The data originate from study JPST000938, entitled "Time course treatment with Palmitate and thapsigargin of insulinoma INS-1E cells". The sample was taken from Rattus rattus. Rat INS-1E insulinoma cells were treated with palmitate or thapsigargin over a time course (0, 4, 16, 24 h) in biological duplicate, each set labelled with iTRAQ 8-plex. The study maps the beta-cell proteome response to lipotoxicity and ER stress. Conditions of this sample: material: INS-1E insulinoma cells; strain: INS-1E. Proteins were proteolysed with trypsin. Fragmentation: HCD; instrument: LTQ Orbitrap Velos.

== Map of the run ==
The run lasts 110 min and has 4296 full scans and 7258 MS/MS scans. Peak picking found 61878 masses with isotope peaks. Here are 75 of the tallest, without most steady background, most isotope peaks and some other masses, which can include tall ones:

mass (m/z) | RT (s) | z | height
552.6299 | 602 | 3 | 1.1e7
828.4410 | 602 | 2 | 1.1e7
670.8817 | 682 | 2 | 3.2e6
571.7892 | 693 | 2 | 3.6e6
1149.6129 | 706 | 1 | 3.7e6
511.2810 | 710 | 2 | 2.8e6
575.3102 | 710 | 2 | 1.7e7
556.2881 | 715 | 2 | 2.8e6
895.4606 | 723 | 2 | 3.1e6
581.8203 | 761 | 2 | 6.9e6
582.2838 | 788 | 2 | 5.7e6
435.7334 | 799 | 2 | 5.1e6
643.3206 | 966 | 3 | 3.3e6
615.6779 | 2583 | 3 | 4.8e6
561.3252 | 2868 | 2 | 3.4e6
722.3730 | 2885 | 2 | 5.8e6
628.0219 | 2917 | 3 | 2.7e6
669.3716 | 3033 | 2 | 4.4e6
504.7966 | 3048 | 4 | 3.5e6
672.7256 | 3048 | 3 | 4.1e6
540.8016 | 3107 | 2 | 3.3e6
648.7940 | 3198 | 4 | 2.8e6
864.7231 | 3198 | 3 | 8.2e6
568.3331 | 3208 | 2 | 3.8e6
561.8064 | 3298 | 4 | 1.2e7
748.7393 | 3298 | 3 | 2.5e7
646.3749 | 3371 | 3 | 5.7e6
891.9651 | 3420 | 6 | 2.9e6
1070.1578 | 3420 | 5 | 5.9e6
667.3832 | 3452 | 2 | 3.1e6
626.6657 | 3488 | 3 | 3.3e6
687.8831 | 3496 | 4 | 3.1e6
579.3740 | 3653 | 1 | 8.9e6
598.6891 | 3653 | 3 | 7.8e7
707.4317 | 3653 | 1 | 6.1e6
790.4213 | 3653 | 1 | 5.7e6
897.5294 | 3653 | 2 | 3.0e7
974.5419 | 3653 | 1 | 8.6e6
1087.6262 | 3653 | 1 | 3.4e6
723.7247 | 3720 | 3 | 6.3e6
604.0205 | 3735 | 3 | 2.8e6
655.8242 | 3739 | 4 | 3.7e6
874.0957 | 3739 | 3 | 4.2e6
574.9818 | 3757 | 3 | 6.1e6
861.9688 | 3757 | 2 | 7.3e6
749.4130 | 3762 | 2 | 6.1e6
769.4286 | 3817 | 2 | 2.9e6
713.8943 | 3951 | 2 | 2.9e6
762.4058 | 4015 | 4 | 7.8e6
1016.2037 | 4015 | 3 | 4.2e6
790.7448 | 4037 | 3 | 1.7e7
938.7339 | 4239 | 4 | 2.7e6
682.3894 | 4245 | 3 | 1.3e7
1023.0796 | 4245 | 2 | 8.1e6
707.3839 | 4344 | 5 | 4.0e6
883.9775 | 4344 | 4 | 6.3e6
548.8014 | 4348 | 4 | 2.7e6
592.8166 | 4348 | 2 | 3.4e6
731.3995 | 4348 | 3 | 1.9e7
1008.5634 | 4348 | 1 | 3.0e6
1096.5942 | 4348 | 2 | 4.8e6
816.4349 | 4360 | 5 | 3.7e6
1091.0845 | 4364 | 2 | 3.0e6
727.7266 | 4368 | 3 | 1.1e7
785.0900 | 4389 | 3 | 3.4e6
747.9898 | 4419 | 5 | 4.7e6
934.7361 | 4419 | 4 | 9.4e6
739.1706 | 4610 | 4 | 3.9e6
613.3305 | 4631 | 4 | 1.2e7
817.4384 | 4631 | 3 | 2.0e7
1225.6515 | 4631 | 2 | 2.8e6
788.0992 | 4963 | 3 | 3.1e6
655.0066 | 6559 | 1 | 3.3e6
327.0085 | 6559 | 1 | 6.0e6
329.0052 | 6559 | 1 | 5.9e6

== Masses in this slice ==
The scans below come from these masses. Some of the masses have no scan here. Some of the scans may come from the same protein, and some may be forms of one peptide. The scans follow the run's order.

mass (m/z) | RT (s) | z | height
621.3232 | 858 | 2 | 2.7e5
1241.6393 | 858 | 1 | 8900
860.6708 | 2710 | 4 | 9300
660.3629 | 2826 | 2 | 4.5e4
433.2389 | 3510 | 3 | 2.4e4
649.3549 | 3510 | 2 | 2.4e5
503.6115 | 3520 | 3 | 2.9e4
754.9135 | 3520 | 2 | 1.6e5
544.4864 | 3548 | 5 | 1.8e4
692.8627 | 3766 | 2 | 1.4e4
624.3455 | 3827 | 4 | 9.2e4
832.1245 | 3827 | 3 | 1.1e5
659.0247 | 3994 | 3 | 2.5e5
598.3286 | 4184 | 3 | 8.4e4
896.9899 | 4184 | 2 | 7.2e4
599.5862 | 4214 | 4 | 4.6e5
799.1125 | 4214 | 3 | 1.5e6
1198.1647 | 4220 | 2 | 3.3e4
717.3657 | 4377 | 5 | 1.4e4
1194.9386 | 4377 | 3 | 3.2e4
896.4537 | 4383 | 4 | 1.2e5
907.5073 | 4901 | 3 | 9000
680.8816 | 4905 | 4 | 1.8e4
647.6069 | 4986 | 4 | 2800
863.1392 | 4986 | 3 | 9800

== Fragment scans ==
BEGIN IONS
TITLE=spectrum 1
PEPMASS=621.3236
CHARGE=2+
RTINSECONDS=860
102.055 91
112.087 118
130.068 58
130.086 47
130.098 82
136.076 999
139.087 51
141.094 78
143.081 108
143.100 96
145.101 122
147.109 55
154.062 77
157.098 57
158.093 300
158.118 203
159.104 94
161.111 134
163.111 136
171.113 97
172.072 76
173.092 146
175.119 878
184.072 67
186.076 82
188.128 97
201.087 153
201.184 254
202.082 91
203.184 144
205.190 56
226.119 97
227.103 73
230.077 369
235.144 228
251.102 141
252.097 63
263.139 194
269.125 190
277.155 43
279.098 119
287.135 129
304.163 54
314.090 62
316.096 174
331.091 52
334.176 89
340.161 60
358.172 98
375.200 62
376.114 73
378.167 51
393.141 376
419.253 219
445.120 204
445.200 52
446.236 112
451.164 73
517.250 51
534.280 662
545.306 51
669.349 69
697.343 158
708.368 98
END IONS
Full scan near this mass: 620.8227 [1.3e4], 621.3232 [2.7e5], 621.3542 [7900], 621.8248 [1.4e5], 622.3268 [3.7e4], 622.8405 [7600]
Candidate: [iTRAQ8plex]-NDYVAAER (high)
Identified fragments: 136.076 is immonium Y, 175.119 is y1, 534.280 is b2, 158.093 is y1-NH3, 235.144 is YV-CO internal, 419.253 is b1, 263.139 is YV internal, 697.343 is b3, 201.087 is AE internal, 173.092 is AE-CO internal, 251.102 is DY-CO internal, 287.135 is y2-NH3, 279.098 is DY internal, 112.087 is immonium R-NH3, 446.236 is y4, 143.081 is AA internal, 358.172 is y3-NH3, 708.368 is y6, 171.113 is VA internal, 102.055 is immonium E, 334.176 is YVA internal, 669.349 is a3, 375.200 is y3, 304.163 is y2, 517.250 is b2-NH3, 378.167 is DYV internal, 545.306 is y5

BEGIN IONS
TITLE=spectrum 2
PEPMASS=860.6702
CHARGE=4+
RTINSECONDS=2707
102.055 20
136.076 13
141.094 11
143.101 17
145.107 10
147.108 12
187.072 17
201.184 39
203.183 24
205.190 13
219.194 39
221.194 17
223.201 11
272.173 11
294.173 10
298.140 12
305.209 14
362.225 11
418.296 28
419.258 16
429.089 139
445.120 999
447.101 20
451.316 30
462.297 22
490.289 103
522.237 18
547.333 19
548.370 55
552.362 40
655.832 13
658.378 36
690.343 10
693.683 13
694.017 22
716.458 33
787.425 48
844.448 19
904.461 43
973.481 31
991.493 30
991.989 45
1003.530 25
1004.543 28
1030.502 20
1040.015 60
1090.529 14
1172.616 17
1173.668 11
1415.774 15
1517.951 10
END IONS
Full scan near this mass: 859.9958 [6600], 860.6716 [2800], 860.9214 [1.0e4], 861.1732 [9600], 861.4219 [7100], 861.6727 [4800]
Candidate: [iTRAQ8plex]-GGAPAEGEGTETPPEASRAVENGC[Carbamidomethyl]C[Carbamidomethyl]VTK[iTRAQ8plex] (fairly high)
Identified fragments: 490.289 is b3, 1040.015 is y16^2, 787.425 is b6, 991.989 is y15^2 isotope, 552.362 is y2, 658.378 is b5, 973.481 is b8, 451.316 is y1, 991.493 is y15^2, 694.017 is y16^3 isotope, 462.297 is a3, 1030.502 is b9, 102.055 is immonium E, 844.448 is b7, 419.258 is b2, 305.209 is cleaved tag, 1090.529 is y17^2, 693.683 is y16^3, 298.140 is PAE internal, 362.225 is b1

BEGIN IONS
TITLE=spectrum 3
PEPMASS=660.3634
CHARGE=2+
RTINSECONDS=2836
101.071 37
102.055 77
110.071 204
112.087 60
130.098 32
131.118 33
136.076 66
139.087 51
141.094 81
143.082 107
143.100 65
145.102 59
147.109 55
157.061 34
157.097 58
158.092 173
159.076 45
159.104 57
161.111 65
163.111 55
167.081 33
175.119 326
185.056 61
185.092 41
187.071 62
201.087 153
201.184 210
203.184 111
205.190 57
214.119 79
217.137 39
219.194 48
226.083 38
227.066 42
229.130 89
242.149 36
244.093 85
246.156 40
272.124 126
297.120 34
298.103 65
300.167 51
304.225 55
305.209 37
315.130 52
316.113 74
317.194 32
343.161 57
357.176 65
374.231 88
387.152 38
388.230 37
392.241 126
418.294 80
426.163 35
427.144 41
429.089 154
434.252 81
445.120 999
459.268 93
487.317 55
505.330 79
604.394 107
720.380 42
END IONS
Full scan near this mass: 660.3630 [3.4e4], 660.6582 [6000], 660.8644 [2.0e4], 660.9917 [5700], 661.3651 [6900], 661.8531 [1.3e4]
Candidate: [iTRAQ8plex]-LQDAEAAAAR (high)
Identified fragments: 175.119 is y1, 158.092 is y1-NH3, 459.268 is y5, 229.130 is y2-NH3, 418.294 is b1, 102.055 is immonium E, 112.087 is immonium R-NH3, 300.167 is y3-NH3, 246.156 is y2, 388.230 is y4, 305.209 is cleaved tag, 101.071 is immonium Q, 317.194 is y3

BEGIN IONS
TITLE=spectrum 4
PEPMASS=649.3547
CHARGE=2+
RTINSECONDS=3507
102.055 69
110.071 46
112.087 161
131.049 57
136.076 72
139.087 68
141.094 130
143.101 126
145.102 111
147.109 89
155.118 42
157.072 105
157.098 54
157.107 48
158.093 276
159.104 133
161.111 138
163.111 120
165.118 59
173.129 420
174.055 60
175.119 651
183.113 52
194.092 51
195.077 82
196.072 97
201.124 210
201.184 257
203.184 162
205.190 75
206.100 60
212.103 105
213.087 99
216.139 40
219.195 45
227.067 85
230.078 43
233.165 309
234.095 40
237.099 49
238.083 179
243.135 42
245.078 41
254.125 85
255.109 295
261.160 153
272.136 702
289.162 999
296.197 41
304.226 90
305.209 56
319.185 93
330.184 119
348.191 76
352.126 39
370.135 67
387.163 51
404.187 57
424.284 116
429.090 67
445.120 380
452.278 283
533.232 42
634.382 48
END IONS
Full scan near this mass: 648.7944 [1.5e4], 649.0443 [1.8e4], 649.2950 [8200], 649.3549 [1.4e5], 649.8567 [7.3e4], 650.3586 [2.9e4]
Candidate: [iTRAQ8plex]-FISIEDNR (high)
Identified fragments: 289.162 is y2, 272.136 is y2-NH3, 175.119 is y1, 452.278 is b1, 158.093 is y1-NH3, 112.087 is immonium R-NH3, 424.284 is a1, 102.055 is immonium E, 404.187 is y3, 305.209 is cleaved tag, 387.163 is y3-NH3, 634.382 is b3-H2O, 157.107 is y1-H2O, 533.232 is y4

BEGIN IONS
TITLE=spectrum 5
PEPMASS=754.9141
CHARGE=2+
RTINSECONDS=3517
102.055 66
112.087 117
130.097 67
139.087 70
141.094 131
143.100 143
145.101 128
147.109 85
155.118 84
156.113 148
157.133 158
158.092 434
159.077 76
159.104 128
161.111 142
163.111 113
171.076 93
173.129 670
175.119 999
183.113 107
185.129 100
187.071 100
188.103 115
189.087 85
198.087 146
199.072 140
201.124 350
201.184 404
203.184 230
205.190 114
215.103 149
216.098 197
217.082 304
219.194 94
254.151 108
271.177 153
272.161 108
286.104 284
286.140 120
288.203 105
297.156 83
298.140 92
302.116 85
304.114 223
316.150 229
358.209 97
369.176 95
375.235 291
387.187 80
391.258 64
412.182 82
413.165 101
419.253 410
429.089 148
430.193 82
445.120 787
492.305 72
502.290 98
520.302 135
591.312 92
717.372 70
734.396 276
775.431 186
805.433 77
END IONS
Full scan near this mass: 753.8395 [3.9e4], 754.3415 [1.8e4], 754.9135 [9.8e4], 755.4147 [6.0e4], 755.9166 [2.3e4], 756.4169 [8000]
Candidate: [iTRAQ8plex]-NTVDAISESLR (high)
Identified fragments: 175.119 is y1, 158.092 is y1-NH3, 419.253 is b1, 375.235 is y3, 286.104 is SES-H2O internal, 734.396 is b4, 316.150 is TVD internal, 304.114 is SES internal, 775.431 is y7, 271.177 is y2-NH3, 520.302 is b2, 286.140 is VDA internal, 112.087 is immonium R-NH3, 254.151 is AIS-H2O internal, 272.161 is AIS internal, 288.203 is y2, 502.290 is b2-H2O, 358.209 is y3-NH3, 591.312 is y5, 298.140 is TVD-H2O internal, 387.187 is TVDA internal, 805.433 is b5, 492.305 is a2, 717.372 is b4-NH3, 102.055 is immonium E, 391.258 is a1

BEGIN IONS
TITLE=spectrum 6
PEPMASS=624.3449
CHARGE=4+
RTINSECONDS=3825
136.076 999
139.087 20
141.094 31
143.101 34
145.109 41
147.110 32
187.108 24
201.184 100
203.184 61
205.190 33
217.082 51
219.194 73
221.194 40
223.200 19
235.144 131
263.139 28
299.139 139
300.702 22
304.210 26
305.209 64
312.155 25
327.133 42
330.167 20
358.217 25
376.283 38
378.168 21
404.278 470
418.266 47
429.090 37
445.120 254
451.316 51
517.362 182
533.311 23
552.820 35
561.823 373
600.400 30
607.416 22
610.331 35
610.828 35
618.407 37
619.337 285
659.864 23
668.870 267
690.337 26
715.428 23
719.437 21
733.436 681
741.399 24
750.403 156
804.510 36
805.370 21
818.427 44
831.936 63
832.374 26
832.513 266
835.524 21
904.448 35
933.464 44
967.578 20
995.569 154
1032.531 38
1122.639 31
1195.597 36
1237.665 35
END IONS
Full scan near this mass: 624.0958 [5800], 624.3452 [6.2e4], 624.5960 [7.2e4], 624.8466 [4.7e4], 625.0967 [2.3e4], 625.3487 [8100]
Candidate: [iTRAQ8plex]-VITDVYYVDGTEVERK[iTRAQ8plex] (high)
Identified fragments: 136.076 is immonium Y, 733.436 is b4, 404.278 is b1, 561.823 is y7^2, 619.337 is y8^2, 668.870 is y9^2, 832.513 is b5, 517.362 is b2, 750.403 is y10^2, 995.569 is b6, 299.139 is YY-CO internal, 235.144 is VY-CO internal, 305.209 is cleaved tag, 831.936 is y11^2, 451.316 is y1, 217.082 is TD internal, 418.266 is y4^2, 327.133 is YY internal, 376.283 is a1, 618.407 is b3, 804.510 is a5, 1237.665 is y8, 552.820 is y7-H2O^2, 610.828 is y8-NH3^2, 610.331 is y8-H2O^2, 1122.639 is y7, 600.400 is b3-H2O, 263.139 is VY internal, 304.210 is y2^2, 312.155 is ITD-H2O internal, 741.399 is y10-H2O^2, 533.311 is y6^2, 715.428 is b4-H2O, 659.864 is y9-H2O^2, 607.416 is y2, 835.524 is y4, 378.168 is DVY internal, 719.437 is y3-NH3, 967.578 is a6, 330.167 is ITD internal

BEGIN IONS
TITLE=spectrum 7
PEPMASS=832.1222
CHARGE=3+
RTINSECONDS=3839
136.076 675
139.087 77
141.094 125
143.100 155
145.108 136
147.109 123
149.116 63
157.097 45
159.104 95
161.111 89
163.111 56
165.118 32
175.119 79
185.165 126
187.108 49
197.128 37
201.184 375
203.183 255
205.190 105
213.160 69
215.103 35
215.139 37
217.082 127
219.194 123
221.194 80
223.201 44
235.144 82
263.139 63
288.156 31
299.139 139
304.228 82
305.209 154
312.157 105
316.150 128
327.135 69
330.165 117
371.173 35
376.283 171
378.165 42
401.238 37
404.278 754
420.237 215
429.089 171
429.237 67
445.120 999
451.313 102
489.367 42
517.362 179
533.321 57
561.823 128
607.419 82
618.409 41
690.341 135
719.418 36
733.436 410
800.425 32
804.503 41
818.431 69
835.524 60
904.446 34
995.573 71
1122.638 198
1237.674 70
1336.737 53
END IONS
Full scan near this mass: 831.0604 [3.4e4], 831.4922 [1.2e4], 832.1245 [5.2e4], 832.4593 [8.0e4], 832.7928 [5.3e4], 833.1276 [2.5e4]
The same neutral mass as scan 6, at another charge and at about the same time. Shared peaks include scan 6's b6, y1, y2, y4, y6^2, y7, y7^2 and y8.
Candidate: [iTRAQ8plex]-VITDVYYVDGTEVERK[iTRAQ8plex] (high)
Identified fragments: 404.278 is b1, 136.076 is immonium Y, 733.436 is b4, 1122.638 is y7, 517.362 is b2, 376.283 is a1, 305.209 is cleaved tag, 316.150 is TDV internal, 561.823 is y7^2, 330.165 is ITD internal, 312.157 is ITD-H2O internal, 451.313 is y1, 607.419 is y2, 995.573 is b6, 1237.674 is y8, 429.237 is ITDV internal, 835.524 is y4, 533.321 is y6^2, 1336.737 is y9, 378.165 is DVY internal, 489.367 is a2, 618.409 is b3, 719.418 is y3-NH3

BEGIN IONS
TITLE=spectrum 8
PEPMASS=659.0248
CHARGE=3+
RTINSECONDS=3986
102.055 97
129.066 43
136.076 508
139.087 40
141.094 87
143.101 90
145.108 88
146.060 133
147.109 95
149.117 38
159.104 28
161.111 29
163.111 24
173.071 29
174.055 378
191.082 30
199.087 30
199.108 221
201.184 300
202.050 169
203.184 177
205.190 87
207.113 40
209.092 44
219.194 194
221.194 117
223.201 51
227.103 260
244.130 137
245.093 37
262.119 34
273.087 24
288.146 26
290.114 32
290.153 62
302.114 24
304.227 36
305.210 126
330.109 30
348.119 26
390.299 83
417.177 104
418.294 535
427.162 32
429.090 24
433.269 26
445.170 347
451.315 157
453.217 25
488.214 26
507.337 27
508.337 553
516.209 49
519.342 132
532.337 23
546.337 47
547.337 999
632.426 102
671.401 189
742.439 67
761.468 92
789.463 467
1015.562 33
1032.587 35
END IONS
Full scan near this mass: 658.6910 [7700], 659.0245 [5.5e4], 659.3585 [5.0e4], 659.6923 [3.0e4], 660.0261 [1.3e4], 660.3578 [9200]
Candidate: not identified

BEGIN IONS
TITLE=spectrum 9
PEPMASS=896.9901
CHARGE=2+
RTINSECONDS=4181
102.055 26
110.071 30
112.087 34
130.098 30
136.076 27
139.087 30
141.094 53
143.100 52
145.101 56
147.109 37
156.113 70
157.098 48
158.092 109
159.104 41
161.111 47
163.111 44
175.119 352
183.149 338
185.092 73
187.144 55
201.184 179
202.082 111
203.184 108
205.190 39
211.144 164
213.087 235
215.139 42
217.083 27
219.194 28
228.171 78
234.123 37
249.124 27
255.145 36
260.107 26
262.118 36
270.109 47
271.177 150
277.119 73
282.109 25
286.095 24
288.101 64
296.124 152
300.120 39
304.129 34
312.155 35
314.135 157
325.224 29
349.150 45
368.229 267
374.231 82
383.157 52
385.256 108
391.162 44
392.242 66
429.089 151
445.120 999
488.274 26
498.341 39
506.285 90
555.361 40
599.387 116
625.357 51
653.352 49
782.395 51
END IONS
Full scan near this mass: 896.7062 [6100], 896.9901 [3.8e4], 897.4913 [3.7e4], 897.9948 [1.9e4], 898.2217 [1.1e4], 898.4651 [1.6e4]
Candidate: [iTRAQ8plex]-SNFELSPDTLPLR (high)
Identified fragments: 175.119 is y1, 368.229 is y3-NH3, 314.135 is PDT internal, 296.124 is PDT-H2O internal, 271.177 is y2-NH3, 599.387 is y5, 158.092 is y1-NH3, 385.256 is y3, 506.285 is b2, 392.242 is b1, 782.395 is b4, 625.357 is a3, 653.352 is b3, 391.162 is NFE internal, 498.341 is y4, 300.120 is SPD internal, 112.087 is immonium R-NH3, 102.055 is immonium E, 488.274 is b2-H2O, 282.109 is SPD-H2O internal

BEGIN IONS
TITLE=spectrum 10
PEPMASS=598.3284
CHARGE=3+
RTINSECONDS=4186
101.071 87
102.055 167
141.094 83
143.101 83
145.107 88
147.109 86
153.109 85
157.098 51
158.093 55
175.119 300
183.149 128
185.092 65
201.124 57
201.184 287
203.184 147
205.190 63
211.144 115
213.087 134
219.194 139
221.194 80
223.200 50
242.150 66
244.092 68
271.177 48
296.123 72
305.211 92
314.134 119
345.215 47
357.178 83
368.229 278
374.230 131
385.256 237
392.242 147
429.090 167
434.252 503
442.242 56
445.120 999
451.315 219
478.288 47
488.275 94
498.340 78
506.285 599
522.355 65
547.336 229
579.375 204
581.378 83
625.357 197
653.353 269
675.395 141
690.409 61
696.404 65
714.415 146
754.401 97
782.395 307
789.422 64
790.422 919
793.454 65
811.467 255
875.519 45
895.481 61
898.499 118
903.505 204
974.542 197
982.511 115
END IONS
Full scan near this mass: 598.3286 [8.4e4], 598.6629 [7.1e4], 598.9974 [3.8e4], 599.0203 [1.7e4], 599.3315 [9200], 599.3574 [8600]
Same neutral mass as scan 9, at another charge and at about the same time. Shared peaks include that scan's b1, b2, b3, b4, y1, y3 and y4.
Candidate: [iTRAQ8plex]-SNFELSPDTLPLR (high)
Identified fragments: 506.285 is b2, 782.395 is b4, 175.119 is y1, 368.229 is y3-NH3, 653.353 is b3, 811.467 is y7, 385.256 is y3, 625.357 is a3, 102.055 is immonium E, 392.242 is b1, 714.415 is y6, 314.134 is PDT internal, 898.499 is y8, 982.511 is b6, 754.401 is a4, 488.275 is b2-H2O, 305.211 is cleaved tag, 581.378 is y5-H2O, 498.340 is y4, 296.123 is PDT-H2O internal, 696.404 is y6-H2O, 793.454 is y7-H2O, 895.481 is b5, 158.093 is y1-NH3, 271.177 is y2-NH3, 478.288 is a2

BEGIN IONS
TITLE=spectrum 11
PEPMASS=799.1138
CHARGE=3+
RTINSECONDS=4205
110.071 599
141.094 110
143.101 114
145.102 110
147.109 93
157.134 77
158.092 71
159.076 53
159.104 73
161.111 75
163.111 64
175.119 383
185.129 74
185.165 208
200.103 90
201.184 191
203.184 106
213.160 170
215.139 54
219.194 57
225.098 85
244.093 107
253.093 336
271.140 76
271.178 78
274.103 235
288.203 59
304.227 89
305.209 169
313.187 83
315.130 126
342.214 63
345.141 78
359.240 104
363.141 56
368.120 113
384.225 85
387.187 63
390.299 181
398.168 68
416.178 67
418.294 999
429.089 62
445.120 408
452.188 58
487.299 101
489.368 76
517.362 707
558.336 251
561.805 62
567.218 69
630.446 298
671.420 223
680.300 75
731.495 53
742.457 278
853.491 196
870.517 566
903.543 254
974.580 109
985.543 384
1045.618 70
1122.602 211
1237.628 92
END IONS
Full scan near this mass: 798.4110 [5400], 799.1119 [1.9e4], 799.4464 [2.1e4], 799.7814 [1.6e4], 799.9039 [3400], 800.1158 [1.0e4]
Candidate: [iTRAQ8plex]-IVITGDAALDHDQALAQAIR (high)
Identified fragments: 418.294 is b1, 517.362 is b2, 110.071 is immonium H, 870.517 is y8, 985.543 is y9, 175.119 is y1, 253.093 is DH internal, 630.446 is b3, 742.457 is y7, 903.543 is b6, 558.336 is y5, 274.103 is TGD internal, 671.420 is y6, 1122.602 is y10, 185.165 is VI-CO internal, 853.491 is y8-NH3, 390.299 is a1, 213.160 is VI internal, 305.209 is cleaved tag, 315.130 is DQA internal, 368.120 is DHD internal, 974.580 is b7, 244.093 is DQ internal, 359.240 is y3, 487.299 is y4, 1237.628 is y11, 200.103 is QA internal, 384.225 is QALA internal, 225.098 is DH-CO internal, 313.187 is QAL internal, 271.178 is y2-NH3, 345.141 is TGDA internal, 157.134 is AL-CO internal, 271.140 is AQA internal, 489.368 is a2, 185.129 is AL internal, 158.092 is y1-NH3, 1045.618 is b8, 387.187 is ITGD internal, 342.214 is y3-NH3, 561.805 is y10^2, 288.203 is y2, 452.188 is HDQA internal, 215.139 is IT internal, 731.495 is b4, 159.076 is TG internal

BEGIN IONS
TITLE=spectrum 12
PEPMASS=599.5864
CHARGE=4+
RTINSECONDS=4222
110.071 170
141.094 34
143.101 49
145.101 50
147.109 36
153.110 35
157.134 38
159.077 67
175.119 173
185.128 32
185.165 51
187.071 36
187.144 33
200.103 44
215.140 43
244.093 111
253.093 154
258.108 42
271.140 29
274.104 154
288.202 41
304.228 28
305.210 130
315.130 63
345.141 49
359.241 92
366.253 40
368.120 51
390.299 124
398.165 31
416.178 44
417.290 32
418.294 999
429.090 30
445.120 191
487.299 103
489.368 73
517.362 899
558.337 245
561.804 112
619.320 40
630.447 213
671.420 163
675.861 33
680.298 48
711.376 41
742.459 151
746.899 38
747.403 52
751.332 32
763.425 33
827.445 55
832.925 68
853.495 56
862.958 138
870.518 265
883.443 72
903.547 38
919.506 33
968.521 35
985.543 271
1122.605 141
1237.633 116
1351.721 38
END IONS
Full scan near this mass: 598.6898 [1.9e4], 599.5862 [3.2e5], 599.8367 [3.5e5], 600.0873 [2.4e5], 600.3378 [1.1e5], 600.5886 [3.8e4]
Same neutral mass as scan 11, in a different charge state and at about the same time. Recurring here: scan 11's y5, y6, y7, y8, y9, y10, y10^2 and y11.
Candidate: [iTRAQ8plex]-IVITGDAALDHDQALAQAIR (high)
Identified fragments: 418.294 is b1, 517.362 is b2, 985.543 is y9, 870.518 is y8, 558.337 is y5, 630.447 is b3, 175.119 is y1, 110.071 is immonium H, 671.420 is y6, 253.093 is DH internal, 274.104 is TGD internal, 742.459 is y7, 1122.605 is y10, 862.958 is b14^2, 305.210 is cleaved tag, 390.299 is a1, 1237.633 is y11, 561.804 is y10^2, 244.093 is DQ internal, 487.299 is y4, 359.241 is y3, 489.368 is a2, 883.443 is y17^2, 832.925 is y16^2, 159.077 is TG internal, 315.130 is DQA internal, 853.495 is y8-NH3, 827.445 is b13^2, 747.403 is y14^2 isotope, 368.120 is DHD internal, 345.141 is TGDA internal, 200.103 is QA internal, 215.140 is IT internal, 258.108 is DAA internal, 288.202 is y2, 711.376 is y13^2, 619.320 is y11^2, 157.134 is AL-CO internal, 746.899 is y14^2, 903.547 is b6, 187.071 is DA internal, 968.521 is y9-NH3, 919.506 is b15^2, 675.861 is y12^2, 187.144 is IT-CO internal, 185.128 is AL internal, 271.140 is AQA internal

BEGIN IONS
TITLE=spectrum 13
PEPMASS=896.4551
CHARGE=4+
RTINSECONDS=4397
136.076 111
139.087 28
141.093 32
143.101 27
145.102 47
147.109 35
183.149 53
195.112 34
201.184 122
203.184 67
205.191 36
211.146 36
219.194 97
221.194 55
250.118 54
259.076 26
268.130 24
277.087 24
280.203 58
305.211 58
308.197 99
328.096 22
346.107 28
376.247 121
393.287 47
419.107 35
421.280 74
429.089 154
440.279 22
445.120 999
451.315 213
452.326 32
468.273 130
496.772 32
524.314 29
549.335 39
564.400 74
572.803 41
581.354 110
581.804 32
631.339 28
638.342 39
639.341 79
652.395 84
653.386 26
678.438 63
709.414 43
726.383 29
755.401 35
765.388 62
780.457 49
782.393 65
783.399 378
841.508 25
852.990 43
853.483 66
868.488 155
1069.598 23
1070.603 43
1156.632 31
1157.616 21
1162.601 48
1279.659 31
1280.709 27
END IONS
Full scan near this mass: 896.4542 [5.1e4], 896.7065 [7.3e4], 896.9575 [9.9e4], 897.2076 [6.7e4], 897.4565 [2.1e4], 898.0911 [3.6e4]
Candidate: [iTRAQ8plex]-YLAGADPSTVEM[Oxidation]C[Carbamidomethyl]YPPIIQSGGNYNLK[iTRAQ8plex] (high)
Identified fragments: 451.315 is y1, 468.273 is b1, 136.076 is immonium Y, 581.354 is b2, 308.197 is PPI internal, 652.395 is b3, 421.280 is PPII internal, 564.400 is y2, 853.483 is y13^2 isotope, 678.438 is y3, 305.211 is cleaved tag, 780.457 is b5, 1162.601 is b9-H2O, 852.990 is y13^2, 709.414 is b4, 549.335 is PPIIQ internal, 452.326 is y1 isotope, 1156.632 is y8, 1279.659 is b10, 841.508 is y4, 1069.598 is y7, 440.279 is a1

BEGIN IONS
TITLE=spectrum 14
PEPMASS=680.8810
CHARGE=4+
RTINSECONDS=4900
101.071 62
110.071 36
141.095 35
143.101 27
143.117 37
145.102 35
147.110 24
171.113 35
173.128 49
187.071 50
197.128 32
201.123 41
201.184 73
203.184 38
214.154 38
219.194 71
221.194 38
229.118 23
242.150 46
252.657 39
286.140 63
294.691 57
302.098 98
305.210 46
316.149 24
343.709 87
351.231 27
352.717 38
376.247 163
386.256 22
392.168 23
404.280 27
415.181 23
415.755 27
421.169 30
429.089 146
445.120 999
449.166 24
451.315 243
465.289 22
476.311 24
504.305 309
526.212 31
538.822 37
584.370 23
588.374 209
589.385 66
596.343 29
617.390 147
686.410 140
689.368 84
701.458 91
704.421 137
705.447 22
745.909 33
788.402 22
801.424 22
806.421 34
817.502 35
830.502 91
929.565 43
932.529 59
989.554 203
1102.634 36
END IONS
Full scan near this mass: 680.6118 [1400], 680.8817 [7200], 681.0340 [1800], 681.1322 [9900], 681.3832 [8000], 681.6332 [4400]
Candidate: [iTRAQ8plex]-AQISIDGLQLGEDFVELHK[iTRAQ8plex] (high)
Identified fragments: 504.305 is b2, 451.315 is y1, 588.374 is y2, 989.554 is b7, 376.247 is b1, 617.390 is b3, 686.410 is b4-H2O, 704.421 is b4, 302.098 is GED internal, 830.502 is y4, 701.458 is y3, 689.368 is y9^2, 589.385 is a3, 286.140 is IDG internal, 101.071 is immonium Q, 932.529 is b6, 294.691 is y2^2, 187.071 is GE internal, 173.128 is IS-CO internal, 305.210 is cleaved tag, 242.150 is QI internal, 929.565 is y5, 201.123 is IS internal, 214.154 is QI-CO internal, 538.822 is y6^2, 143.117 is GL-CO internal, 1102.634 is b8, 110.071 is immonium H, 171.113 is GL internal, 817.502 is b5, 745.909 is y10^2, 596.343 is y7^2, 415.755 is y4^2, 351.231 is y3^2, 316.149 is SID internal, 449.166 is GEDF internal, 476.311 is a2, 415.181 is LGED internal, 229.118 is ID internal, 465.289 is y5^2, 801.424 is y11-NH3^2

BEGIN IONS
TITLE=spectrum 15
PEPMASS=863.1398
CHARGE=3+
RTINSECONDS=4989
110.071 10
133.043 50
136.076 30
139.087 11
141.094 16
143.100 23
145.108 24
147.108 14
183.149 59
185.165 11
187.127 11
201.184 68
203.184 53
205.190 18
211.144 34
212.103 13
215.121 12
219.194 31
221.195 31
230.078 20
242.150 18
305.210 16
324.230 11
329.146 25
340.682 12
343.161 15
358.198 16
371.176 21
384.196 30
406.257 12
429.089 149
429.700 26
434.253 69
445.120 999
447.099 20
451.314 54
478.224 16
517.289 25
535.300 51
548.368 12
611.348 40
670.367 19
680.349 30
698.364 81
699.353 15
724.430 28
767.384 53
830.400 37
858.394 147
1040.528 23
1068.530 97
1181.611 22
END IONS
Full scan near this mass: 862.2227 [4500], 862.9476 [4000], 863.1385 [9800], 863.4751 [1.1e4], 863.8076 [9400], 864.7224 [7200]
Candidate: [iTRAQ8plex]-ETYC[Carbamidomethyl]PLIVDNLLQLC[Carbamidomethyl]K[iTRAQ8plex] (high)
Identified fragments: 858.394 is b4, 1068.530 is b6, 698.364 is b3, 434.253 is b1, 451.314 is y1, 535.300 is b2, 133.043 is immonium C(cam), 611.348 is y2, 830.400 is a4, 680.349 is b3-H2O, 136.076 is immonium Y, 724.430 is y3, 517.289 is b2-H2O, 329.146 is VDN internal, 1040.528 is a6, 1181.611 is b7, 371.176 is C[Carbamidomethyl]PL internal, 670.367 is a3, 305.210 is cleaved tag, 343.161 is DNL internal, 406.257 is a1, 324.230 is PLI internal

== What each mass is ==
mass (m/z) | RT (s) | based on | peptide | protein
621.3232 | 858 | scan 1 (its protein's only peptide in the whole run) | [iTRAQ8plex]-NDYVAAER | Napg (rests on one peptide)
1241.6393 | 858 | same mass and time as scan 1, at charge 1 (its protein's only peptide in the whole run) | [iTRAQ8plex]-NDYVAAER | Napg (rests on one peptide)
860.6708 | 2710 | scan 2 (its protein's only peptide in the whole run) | [iTRAQ8plex]-GGAPAEGEGTETPPEASRAVENGC[Carbamidomethyl]C[Carbamidomethyl]VTK[iTRAQ8plex] | Dnmt3a (rests on one peptide)
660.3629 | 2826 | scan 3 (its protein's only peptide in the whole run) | [iTRAQ8plex]-LQDAEAAAAR | Pcnt (rests on one peptide)
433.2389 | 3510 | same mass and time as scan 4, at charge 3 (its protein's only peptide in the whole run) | [iTRAQ8plex]-FISIEDNR | Trmu (rests on one peptide)
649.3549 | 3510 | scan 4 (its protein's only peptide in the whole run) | [iTRAQ8plex]-FISIEDNR | Trmu (rests on one peptide)
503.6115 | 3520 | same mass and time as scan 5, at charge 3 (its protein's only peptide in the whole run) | [iTRAQ8plex]-NTVDAISESLR | Pkd2 (rests on one peptide)
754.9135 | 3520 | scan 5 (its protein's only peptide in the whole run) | [iTRAQ8plex]-NTVDAISESLR | Pkd2 (rests on one peptide)
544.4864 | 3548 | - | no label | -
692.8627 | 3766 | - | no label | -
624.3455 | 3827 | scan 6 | [iTRAQ8plex]-VITDVYYVDGTEVERK[iTRAQ8plex] | Tp53bp1
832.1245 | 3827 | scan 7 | [iTRAQ8plex]-VITDVYYVDGTEVERK[iTRAQ8plex] | Tp53bp1
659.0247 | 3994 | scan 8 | no label | -
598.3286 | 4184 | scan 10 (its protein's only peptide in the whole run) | [iTRAQ8plex]-SNFELSPDTLPLR | Kdm1b (rests on one peptide)
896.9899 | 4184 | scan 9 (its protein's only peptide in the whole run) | [iTRAQ8plex]-SNFELSPDTLPLR | Kdm1b (rests on one peptide)
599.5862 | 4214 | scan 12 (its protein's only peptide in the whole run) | [iTRAQ8plex]-IVITGDAALDHDQALAQAIR | Epb41l2 (rests on one peptide)
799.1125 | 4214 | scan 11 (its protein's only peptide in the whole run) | [iTRAQ8plex]-IVITGDAALDHDQALAQAIR | Epb41l2 (rests on one peptide)
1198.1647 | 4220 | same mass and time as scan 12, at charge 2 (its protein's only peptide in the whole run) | [iTRAQ8plex]-IVITGDAALDHDQALAQAIR | Epb41l2 (rests on one peptide)
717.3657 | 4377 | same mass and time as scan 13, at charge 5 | [iTRAQ8plex]-YLAGADPSTVEM[Oxidation]C[Carbamidomethyl]YPPIIQSGGNYNLK[iTRAQ8plex] | Supt16h
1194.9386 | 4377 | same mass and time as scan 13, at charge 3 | [iTRAQ8plex]-YLAGADPSTVEM[Oxidation]C[Carbamidomethyl]YPPIIQSGGNYNLK[iTRAQ8plex] | Supt16h
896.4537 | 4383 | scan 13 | [iTRAQ8plex]-YLAGADPSTVEM[Oxidation]C[Carbamidomethyl]YPPIIQSGGNYNLK[iTRAQ8plex] | Supt16h
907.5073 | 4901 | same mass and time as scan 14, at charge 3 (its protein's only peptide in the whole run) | [iTRAQ8plex]-AQISIDGLQLGEDFVELHK[iTRAQ8plex] | Hpse (rests on one peptide)
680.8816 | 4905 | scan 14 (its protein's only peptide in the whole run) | [iTRAQ8plex]-AQISIDGLQLGEDFVELHK[iTRAQ8plex] | Hpse (rests on one peptide)
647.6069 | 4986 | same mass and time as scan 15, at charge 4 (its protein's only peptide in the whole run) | [iTRAQ8plex]-ETYC[Carbamidomethyl]PLIVDNLLQLC[Carbamidomethyl]K[iTRAQ8plex] | Mrpl37 (rests on one peptide)
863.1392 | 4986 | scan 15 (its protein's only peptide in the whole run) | [iTRAQ8plex]-ETYC[Carbamidomethyl]PLIVDNLLQLC[Carbamidomethyl]K[iTRAQ8plex] | Mrpl37 (rests on one peptide)